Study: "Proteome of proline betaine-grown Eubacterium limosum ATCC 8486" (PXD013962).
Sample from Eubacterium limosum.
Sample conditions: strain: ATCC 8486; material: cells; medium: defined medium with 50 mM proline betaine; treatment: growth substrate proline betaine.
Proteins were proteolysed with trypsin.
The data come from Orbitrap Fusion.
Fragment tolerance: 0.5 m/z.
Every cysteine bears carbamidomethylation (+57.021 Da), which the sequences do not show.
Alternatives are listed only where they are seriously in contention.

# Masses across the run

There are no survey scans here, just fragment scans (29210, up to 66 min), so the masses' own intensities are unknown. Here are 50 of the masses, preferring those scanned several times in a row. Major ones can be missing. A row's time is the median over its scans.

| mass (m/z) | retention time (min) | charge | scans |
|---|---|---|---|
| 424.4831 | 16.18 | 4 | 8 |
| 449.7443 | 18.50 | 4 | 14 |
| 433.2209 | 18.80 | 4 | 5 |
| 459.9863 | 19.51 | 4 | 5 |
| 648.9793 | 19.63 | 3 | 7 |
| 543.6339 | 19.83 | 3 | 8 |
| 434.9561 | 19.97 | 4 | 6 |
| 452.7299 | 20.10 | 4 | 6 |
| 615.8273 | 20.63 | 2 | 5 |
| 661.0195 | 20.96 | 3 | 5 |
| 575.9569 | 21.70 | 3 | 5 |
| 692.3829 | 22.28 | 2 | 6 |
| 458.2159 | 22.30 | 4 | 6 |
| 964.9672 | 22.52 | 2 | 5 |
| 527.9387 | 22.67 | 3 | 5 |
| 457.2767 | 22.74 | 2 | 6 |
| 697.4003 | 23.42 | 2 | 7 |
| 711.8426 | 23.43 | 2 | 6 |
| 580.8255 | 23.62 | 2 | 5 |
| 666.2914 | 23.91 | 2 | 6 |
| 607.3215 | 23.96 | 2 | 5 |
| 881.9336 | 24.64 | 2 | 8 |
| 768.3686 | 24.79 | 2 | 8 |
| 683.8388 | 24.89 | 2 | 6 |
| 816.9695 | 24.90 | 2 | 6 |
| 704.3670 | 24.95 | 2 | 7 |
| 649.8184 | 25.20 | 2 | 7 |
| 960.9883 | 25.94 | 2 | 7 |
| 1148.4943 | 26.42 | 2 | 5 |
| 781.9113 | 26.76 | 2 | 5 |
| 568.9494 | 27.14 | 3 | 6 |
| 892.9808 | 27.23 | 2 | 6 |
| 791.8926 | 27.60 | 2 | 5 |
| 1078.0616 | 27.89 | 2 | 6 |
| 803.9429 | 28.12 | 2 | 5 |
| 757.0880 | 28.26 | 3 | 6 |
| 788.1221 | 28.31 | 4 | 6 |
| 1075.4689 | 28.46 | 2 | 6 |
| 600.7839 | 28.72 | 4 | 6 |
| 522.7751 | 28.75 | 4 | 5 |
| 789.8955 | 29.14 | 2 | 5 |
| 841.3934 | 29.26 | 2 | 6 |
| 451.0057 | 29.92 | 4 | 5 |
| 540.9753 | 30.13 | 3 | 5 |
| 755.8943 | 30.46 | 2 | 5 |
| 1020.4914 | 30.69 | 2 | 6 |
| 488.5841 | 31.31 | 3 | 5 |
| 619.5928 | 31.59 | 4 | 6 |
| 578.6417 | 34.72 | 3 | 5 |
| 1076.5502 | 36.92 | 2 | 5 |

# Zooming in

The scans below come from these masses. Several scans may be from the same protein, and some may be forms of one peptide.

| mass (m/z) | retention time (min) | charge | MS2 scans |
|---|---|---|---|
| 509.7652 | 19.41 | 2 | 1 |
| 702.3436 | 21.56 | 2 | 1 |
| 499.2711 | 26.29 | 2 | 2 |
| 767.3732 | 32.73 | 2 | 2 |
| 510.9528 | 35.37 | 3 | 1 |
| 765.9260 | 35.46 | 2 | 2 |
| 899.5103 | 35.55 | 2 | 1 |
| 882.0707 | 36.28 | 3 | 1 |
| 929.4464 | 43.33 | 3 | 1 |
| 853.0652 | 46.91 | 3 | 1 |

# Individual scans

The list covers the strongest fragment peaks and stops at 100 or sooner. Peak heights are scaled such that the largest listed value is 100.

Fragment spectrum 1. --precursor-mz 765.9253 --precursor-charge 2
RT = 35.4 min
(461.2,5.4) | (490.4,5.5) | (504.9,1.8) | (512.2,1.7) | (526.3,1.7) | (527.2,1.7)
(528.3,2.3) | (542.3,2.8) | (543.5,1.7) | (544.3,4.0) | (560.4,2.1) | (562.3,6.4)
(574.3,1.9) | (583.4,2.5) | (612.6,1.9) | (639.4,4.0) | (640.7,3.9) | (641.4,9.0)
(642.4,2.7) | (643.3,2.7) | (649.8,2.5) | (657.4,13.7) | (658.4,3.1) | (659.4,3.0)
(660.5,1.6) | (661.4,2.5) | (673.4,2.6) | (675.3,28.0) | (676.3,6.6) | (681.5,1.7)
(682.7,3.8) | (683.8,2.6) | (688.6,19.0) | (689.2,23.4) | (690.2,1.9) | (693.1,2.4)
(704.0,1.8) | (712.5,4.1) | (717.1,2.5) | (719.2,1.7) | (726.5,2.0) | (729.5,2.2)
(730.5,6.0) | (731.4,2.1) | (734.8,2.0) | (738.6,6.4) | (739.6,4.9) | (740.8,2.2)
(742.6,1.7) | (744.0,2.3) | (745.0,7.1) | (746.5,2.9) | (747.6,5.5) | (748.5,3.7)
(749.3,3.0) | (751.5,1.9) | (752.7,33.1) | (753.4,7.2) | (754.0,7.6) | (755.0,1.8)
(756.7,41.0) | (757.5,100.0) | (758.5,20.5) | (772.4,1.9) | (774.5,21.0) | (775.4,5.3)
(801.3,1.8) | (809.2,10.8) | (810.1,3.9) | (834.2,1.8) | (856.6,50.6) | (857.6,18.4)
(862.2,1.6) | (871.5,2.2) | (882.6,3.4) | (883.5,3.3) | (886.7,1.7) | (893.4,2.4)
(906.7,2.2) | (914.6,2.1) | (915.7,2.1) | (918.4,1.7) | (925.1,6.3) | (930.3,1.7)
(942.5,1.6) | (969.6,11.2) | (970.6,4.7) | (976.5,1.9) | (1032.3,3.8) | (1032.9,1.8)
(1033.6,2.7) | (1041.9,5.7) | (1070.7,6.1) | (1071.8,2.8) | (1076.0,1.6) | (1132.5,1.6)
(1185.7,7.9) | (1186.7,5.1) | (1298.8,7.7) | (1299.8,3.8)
Candidates, best first:
* TMLDTLVPAVETLK, 0.99
From: phosphoenolpyruvate--glycerone phosphotransferase (dhaL, A0AAC9QR66)
Matched peaks: 757.5 y7 | 856.6 y8 | 756.7 precursor-H2O++ | 675.3 b6 | 774.5 b7 | 758.5 y7 isotope | 857.6 y8 isotope | 657.4 b6-H2O | 969.6 y9 | 1185.7 y11 | 1298.8 y12 | 676.3 b6 isotope | 562.3 b5 | 1070.7 y10 | 490.4 y4 | 461.2 b4 | 775.4 b7 isotope | 1186.7 y11 isotope | 970.6 y9 isotope | 544.3 b5-H2O | 1299.8 y12 isotope | 1071.8 y10 isotope | 871.5 b8

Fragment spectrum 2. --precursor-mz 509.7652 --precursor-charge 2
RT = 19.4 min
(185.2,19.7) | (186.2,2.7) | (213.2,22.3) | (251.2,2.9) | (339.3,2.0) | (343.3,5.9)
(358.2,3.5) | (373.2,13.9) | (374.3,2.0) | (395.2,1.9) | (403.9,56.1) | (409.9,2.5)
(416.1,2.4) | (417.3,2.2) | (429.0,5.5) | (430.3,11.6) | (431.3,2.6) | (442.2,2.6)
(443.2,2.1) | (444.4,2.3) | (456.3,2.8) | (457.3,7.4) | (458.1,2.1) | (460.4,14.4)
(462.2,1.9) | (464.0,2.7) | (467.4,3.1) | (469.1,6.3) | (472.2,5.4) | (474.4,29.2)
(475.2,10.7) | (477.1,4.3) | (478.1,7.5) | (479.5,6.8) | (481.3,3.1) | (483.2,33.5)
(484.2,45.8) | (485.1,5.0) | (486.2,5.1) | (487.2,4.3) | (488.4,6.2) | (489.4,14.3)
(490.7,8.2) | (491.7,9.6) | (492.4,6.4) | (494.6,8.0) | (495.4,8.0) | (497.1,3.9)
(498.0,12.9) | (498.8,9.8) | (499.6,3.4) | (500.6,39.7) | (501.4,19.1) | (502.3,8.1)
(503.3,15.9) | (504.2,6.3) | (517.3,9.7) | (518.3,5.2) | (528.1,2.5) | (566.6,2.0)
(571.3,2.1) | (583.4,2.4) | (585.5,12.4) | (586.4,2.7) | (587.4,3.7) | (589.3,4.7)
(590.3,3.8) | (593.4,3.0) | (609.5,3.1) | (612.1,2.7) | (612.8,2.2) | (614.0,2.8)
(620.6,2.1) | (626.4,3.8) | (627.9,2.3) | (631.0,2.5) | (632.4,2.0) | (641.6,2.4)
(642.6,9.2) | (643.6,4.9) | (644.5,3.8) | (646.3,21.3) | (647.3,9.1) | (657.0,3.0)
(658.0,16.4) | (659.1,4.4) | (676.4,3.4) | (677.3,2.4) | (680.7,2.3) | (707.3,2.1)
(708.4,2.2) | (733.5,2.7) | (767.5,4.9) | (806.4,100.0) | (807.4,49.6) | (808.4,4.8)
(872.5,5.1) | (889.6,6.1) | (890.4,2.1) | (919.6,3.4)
Candidates, best first:
* VLCESSPVK, 0.99
From: Penicillin-binding transpeptidase domain-containing protein (PTZ04_09325, A0ABT5UNK9)
Matched peaks: 806.4 y7 | 403.9 y7++ | 807.4 y7 isotope | 484.2 b4-H2O | 500.6 precursor-H2O++ | 213.2 b2 | 646.3 y6 | 185.2 a2 | 460.4 y8++ | 373.2 b3 | 430.3 y4 | 517.3 y5 | 647.3 y6 isotope | 343.3 y3 | 872.5 b8 | 485.1 b4-H2O isotope | 589.3 b5 | 676.4 b6 | 431.3 y4 isotope | 571.3 b5-H2O | 374.3 b3 isotope

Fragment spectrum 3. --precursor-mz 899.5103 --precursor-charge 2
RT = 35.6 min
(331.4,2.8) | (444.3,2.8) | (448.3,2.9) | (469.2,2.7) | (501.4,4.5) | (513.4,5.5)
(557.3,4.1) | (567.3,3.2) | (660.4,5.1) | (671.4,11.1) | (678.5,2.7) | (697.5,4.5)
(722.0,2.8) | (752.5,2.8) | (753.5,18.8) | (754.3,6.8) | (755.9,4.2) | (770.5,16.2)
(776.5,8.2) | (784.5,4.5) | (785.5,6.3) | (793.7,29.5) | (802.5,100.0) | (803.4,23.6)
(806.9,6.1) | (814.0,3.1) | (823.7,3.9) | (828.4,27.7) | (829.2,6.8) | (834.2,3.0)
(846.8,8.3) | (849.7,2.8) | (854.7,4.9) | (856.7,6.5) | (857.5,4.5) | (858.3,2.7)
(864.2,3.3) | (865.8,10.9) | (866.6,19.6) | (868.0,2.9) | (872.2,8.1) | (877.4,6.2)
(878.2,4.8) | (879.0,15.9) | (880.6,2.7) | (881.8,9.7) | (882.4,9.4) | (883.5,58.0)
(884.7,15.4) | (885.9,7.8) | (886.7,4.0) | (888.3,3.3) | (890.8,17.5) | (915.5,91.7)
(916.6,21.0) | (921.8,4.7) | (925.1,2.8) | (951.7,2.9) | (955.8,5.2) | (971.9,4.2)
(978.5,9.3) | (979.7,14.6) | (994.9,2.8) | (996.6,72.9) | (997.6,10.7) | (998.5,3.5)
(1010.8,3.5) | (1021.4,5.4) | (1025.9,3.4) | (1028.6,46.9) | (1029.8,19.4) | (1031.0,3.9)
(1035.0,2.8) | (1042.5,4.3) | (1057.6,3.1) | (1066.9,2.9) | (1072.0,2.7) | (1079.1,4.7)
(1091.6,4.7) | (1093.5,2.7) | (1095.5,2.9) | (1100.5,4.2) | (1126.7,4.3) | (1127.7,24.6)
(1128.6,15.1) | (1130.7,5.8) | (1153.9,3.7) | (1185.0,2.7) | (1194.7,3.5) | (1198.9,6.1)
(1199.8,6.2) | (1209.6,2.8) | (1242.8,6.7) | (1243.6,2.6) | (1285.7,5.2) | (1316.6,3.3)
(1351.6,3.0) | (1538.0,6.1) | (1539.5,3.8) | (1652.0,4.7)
Candidates, best first:
* LVWNSAVILPGLSETAK, 0.99
From: Penicillin-binding transpeptidase domain-containing protein (PTZ04_09325, A0ABT5UNK9)
Matched peaks: 802.5 y8 | 915.5 y9 | 996.6 b9 | 883.5 b8 | 1028.6 y10 | 793.7 y15++ | 1127.7 y11 | 803.4 y8 isotope | 916.6 y9 isotope | 866.6 b8-NH3 | 1029.8 y10 isotope | 753.5 b7-NH3 | 890.8 precursor-H2O++ | 770.5 b7 | 1128.6 y11 isotope | 979.7 b9-NH3 | 671.4 b6 | 997.6 b9 isotope | 978.5 b9-H2O | 1198.9 y12 | 513.4 b4 | 1285.7 y13 | 1652.0 b16 | 448.3 y4 | 752.5 b7-H2O

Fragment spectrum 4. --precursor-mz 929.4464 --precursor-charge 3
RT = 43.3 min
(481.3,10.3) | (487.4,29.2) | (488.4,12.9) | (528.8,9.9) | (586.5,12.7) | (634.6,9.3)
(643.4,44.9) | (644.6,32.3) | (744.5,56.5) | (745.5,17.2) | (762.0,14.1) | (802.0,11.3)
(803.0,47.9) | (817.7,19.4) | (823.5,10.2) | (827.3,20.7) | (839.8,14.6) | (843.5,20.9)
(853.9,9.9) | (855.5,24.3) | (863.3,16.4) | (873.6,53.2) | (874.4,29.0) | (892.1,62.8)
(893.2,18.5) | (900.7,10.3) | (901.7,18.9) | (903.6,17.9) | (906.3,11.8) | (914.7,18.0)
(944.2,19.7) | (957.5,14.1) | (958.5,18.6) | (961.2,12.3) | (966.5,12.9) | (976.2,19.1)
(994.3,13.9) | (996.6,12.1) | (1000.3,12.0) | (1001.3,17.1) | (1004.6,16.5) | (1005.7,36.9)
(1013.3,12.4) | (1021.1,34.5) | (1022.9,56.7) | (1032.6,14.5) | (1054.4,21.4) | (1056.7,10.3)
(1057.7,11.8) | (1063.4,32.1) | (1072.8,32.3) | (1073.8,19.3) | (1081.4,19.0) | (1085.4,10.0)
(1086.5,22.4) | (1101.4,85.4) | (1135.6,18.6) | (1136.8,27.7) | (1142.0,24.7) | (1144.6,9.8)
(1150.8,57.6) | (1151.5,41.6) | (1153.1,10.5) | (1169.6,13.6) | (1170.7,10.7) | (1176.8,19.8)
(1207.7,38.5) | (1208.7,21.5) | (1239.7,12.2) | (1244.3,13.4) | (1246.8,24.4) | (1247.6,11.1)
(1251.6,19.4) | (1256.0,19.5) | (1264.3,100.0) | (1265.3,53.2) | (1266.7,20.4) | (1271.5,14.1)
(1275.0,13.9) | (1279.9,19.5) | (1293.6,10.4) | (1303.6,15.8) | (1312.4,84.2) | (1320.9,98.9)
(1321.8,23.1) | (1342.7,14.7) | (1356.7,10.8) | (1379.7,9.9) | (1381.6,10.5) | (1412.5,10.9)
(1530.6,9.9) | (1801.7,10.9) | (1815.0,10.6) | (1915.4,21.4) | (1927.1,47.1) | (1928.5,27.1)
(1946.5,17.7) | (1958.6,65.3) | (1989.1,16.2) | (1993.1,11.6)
Candidates, best first:
* TKGPDDGVTFDEFIEMMETGVNIIK, 0.99
From: phosphoenolpyruvate--glycerone phosphotransferase (dhaL, A0AAC9QR66)
Matched peaks: 1264.3 b23++ | 1320.9 b24++ | 1101.4 b20++ | 892.1 b16++ | 1150.8 b21++ | 744.5 y7 | 873.6 y8 | 643.4 y6 | 1207.7 b22++ | 1072.8 b19++ | 487.4 y4 | 874.4 y8 isotope | 855.5 y8-H2O | 843.5 a9 | 827.3 y14++ | 1135.6 y10 | 958.5 y16++ | 745.5 y7 isotope | 1004.6 y9 | 762.0 b14++ | 957.5 b17++ | 488.4 y4 isotope | 586.5 y5 | 481.3 b5-H2O | 1144.6 y20++

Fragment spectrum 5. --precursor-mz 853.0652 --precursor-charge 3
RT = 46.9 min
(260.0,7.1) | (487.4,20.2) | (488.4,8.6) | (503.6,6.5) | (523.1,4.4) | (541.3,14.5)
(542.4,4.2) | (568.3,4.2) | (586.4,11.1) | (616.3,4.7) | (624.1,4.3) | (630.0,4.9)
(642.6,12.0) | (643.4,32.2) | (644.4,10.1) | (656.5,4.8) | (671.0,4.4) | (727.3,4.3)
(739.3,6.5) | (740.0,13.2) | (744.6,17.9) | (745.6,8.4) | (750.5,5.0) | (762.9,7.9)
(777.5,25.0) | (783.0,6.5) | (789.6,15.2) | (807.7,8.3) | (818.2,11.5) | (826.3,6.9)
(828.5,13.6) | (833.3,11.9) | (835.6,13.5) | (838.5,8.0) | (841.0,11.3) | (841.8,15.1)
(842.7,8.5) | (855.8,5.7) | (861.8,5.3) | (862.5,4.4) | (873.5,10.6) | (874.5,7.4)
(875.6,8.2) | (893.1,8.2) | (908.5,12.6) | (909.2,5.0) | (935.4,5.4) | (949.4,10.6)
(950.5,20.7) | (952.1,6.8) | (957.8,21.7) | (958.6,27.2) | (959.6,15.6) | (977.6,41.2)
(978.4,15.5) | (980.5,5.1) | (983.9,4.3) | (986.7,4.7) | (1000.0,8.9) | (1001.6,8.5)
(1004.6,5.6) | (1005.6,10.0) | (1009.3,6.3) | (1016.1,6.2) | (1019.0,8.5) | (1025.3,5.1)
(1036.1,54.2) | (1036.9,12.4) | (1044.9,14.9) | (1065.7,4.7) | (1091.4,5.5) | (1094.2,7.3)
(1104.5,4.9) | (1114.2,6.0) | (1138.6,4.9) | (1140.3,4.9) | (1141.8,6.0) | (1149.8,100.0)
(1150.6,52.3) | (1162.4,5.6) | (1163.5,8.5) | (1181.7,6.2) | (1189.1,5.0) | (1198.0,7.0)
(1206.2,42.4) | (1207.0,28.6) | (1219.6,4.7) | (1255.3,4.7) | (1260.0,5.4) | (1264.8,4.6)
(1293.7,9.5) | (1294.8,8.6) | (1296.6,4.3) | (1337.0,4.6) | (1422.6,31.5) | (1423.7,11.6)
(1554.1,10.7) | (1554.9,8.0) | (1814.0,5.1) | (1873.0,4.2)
Relative to scan 4, this peptide measures about 229.14 Da lighter. Shared peaks include scan 4's y4, y5, y6, y7, y8 and y9. Shifted by that mass, divided by the ion's charge: scan 4's b16++ to 777.5 (b14++ here), b21++ to 1036.1 (b19++ here), b23++ to 1149.8 (b21++ here), b24++ to 1206.2 (b22++ here).
Candidates, best first:
* GPDDGVTFDEFIEMMETGVNIIK, 0.99
From: phosphoenolpyruvate--glycerone phosphotransferase (dhaL, A0AAC9QR66)
Matched peaks: 1149.8 b21++ | 1036.1 b19++ | 1206.2 b22++ | 977.6 b18-H2O++ | 643.4 y6 | 1422.6 b13 | 777.5 b14++ | 487.4 y4 | 744.6 y7 | 789.6 b8 | 541.3 b6 | 642.6 b7 | 1423.7 b13 isotope | 586.4 y5 | 873.5 y8 | 644.4 y6 isotope | 1293.7 b12 | 488.4 y4 isotope | 1294.8 b12 isotope | 745.6 y7 isotope | 762.9 y13++ | 874.5 y8 isotope | 1009.3 y17++ | 1004.6 y9 | 1264.8 y11 | 542.4 b6 isotope

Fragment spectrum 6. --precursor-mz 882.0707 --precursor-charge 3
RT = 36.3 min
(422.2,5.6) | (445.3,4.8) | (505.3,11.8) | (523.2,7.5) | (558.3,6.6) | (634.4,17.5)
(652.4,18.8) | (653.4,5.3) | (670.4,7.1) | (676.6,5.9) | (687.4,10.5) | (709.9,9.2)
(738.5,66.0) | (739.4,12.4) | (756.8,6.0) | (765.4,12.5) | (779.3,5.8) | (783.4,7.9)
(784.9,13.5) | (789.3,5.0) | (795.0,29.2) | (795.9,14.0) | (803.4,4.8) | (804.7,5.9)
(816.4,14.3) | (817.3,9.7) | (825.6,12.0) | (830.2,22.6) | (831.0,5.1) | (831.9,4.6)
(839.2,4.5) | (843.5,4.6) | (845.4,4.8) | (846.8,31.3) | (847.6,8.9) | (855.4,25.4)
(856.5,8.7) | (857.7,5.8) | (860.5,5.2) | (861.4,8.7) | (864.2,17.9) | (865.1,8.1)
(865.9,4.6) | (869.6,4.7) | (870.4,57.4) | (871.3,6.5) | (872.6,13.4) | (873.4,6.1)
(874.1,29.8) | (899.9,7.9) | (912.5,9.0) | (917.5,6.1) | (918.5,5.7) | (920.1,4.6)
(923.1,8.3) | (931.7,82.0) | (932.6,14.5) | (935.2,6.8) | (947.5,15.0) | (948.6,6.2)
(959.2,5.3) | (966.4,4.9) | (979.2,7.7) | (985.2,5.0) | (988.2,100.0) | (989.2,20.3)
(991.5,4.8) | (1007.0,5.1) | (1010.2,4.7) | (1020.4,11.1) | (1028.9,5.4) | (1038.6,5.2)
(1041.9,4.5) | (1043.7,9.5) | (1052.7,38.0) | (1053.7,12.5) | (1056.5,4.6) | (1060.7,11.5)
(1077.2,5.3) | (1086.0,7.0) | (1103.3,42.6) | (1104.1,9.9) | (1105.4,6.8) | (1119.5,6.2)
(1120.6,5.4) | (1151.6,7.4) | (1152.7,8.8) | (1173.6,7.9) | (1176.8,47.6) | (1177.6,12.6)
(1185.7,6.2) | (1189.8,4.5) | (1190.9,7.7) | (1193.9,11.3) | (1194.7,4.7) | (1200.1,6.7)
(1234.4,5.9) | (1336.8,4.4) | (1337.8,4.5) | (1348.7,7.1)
Candidates, best first:
* EYFTELDSAIGDGDHGMNLSIGFR, 0.99
From: phosphoenolpyruvate--glycerone phosphotransferase (dhaL, A0AAC9QR66)
Matched peaks: 988.2 y19++ | 931.7 y18++ | 738.5 y14++ | 870.4 a7 | 1176.8 y22++ | 1103.3 y21++ | 1052.7 y20++ | 874.1 y17++ | 795.0 y15++ | 830.2 y16++ | 652.4 y12++ or b5-H2O | 784.9 y22+++ | 765.4 b6-H2O | 1043.7 y20-H2O++ | 709.9 y13++ | 783.4 b6 | 523.2 b4-H2O | 1151.6 b10-H2O | 670.4 b5 | 1077.2 b20++ | 1056.5 b9 | 920.1 b17++

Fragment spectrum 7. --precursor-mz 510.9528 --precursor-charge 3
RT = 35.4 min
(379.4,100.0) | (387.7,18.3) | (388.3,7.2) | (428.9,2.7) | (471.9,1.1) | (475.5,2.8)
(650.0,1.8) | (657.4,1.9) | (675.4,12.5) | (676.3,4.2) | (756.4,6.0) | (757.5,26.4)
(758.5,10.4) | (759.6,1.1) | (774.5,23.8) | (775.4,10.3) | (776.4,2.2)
The same neutral mass as scan 1, at another charge and at about the same time. Shared peaks include scan 1's b6, b7 and y7.
Candidates, best first:
* TMLDTLVPAVETLK, 0.60
* none of these, 0.40
From: phosphoenolpyruvate--glycerone phosphotransferase (dhaL, A0AAC9QR66), if the peptide is right
Matched peaks: 379.4 y7++ | 757.5 y7 | 774.5 b7 | 387.7 b7++ | 675.4 b6 | 758.5 y7 isotope | 775.4 b7 isotope | 756.4 b7-H2O | 676.3 b6 isotope | 428.9 y8++

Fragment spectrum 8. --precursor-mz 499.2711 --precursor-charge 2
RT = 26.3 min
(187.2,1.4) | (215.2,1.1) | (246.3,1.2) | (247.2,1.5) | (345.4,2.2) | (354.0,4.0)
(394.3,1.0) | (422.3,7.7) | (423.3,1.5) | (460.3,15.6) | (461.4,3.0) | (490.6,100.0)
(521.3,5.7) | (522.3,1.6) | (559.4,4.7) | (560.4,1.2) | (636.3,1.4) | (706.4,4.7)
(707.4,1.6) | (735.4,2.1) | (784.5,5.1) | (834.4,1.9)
Candidates, best first:
* QYFVDVVK, 0.99
From: phosphoenolpyruvate--glycerone phosphotransferase (dhaL, A0AAC9QR66)
Matched peaks: 490.6 precursor-H2O++ | 460.3 y4 | 422.3 b3-NH3 | 521.3 b4-NH3 | 559.4 y5 | 706.4 y6 | 354.0 y6++ | 461.4 y4 isotope | 345.4 y3 | 735.4 b6-NH3 | 834.4 b7-NH3 | 707.4 y6 isotope | 522.3 b4-NH3 isotope | 423.3 b3-NH3 isotope | 636.3 b5-NH3 | 246.3 y2 | 560.4 y5 isotope

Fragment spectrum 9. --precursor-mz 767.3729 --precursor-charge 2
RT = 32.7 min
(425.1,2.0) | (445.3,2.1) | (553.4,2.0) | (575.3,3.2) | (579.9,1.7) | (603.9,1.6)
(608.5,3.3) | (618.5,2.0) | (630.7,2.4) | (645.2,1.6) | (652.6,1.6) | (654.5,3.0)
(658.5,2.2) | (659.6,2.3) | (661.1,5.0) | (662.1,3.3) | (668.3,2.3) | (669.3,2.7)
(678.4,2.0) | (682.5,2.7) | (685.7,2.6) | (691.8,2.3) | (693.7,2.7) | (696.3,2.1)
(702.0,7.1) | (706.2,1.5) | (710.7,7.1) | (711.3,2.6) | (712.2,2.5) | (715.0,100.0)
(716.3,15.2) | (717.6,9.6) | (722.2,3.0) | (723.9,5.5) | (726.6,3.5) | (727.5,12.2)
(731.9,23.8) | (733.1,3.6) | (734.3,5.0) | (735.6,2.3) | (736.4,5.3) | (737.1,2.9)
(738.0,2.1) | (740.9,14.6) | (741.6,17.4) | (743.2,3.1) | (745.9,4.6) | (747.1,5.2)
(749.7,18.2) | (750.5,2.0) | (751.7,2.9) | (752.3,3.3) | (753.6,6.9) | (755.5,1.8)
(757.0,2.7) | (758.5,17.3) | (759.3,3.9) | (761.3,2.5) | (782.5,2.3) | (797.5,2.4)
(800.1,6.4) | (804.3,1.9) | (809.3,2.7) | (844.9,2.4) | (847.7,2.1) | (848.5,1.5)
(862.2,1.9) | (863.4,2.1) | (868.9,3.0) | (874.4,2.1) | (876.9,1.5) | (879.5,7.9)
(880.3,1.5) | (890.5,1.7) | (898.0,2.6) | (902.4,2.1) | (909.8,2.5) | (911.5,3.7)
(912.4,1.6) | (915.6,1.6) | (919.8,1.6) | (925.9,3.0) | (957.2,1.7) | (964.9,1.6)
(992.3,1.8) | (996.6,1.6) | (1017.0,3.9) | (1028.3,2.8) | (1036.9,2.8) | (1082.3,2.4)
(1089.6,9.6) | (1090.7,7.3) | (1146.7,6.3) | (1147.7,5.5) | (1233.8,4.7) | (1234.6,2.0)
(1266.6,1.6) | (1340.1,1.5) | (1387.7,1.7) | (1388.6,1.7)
Candidates, best first:
* VGGSSGPLYGSFFMK, 0.90
From: phosphoenolpyruvate--glycerone phosphotransferase (dhaL, A0AAC9QR66)
Matched peaks: 758.5 precursor-H2O++ | 1089.6 y9 | 879.5 y7 | 1090.7 y9 isotope | 1146.7 y10 | 1147.7 y10 isotope | 1233.8 y11 | 445.3 b6 | 1234.6 y11 isotope | 880.3 y7 isotope

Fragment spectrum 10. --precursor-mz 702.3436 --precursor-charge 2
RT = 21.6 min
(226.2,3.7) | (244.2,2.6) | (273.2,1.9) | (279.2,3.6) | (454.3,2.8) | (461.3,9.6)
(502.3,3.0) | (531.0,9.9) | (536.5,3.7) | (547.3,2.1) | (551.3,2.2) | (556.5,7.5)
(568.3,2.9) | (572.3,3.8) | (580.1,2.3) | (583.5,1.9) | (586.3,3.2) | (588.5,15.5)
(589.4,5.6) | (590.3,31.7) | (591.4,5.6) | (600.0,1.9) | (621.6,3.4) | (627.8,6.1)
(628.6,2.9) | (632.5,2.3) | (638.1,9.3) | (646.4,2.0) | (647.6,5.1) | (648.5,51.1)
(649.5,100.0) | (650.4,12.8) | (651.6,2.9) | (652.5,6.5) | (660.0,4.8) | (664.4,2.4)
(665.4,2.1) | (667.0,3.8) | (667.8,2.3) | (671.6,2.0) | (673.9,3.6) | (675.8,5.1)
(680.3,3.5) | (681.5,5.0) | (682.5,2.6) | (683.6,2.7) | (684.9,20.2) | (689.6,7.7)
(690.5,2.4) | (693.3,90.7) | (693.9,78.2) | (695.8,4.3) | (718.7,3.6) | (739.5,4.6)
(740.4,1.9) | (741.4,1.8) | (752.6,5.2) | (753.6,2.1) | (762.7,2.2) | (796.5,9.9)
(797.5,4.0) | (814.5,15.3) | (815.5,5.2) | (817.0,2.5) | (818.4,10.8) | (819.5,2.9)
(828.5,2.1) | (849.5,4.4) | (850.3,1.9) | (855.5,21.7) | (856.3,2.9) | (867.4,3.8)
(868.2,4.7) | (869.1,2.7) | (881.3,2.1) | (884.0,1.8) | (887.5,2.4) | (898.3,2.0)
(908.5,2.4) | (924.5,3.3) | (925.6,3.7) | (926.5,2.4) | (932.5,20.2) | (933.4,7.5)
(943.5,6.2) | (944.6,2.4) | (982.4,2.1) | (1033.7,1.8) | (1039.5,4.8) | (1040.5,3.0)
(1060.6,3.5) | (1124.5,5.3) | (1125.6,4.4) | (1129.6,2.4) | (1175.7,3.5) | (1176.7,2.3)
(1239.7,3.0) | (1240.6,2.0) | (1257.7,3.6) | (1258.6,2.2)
Candidates, best first:
* EVDKNLDEWQK, 0.99
From: phosphoenolpyruvate--glycerone phosphotransferase (dhaL, A0AAC9QR66)
Matched peaks: 693.3 precursor-H2O++ | 590.3 y4 | 932.5 y7 | 588.5 y9++ | 814.5 b7 | 818.4 y6 | 796.5 b7-H2O | 531.0 y8++ | 461.3 y3 | 638.1 y10++ | 933.4 y7 isotope | 943.5 b8 | 591.4 y4 isotope | 815.5 b7 isotope | 681.5 b6-H2O | 572.3 y4-H2O | 1175.7 y9 | 1060.6 y8 | 586.3 b5 | 568.3 b5-H2O | 819.5 y6 isotope | 454.3 b4-H2O | 1129.6 b9 | 944.6 b8 isotope | 1176.7 y9 isotope

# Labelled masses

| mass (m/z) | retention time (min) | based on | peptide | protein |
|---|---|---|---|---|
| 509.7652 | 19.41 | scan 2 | VLCESSPVK | Penicillin-binding transpeptidase domain-containing protein (A0ABT5UNK9) |
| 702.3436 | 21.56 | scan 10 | EVDKNLDEWQK | dhaL |
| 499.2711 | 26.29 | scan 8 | QYFVDVVK | dhaL |
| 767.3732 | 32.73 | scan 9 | VGGSSGPLYGSFFMK | dhaL |
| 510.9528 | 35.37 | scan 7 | TMLDTLVPAVETLK (uncertain) | dhaL, if the peptide is right |
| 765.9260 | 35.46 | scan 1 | TMLDTLVPAVETLK | dhaL |
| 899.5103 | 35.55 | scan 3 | LVWNSAVILPGLSETAK | Penicillin-binding transpeptidase domain-containing protein (A0ABT5UNK9) |
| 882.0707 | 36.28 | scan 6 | EYFTELDSAIGDGDHGMNLSIGFR | dhaL |
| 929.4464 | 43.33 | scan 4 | TKGPDDGVTFDEFIEMMETGVNIIK | dhaL |
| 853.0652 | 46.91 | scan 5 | GPDDGVTFDEFIEMMETGVNIIK | dhaL |

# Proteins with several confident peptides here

- Scans 1, 4, 5, 6, 8, 9 and 10: 7 peptides of phosphoenolpyruvate--glycerone phosphotransferase (dhaL, A0AAC9QR66). These scans cover residues 9-16, 27-61, 79-93, 100-124 and 135-148 of its 215 residues. Scan 7 may belong here too.
- Scans 2 and 3: 2 peptides of Penicillin-binding transpeptidase domain-containing protein (PTZ04_09325, A0ABT5UNK9). These scans cover residues 136-152 and 331-339 of its 605 residues.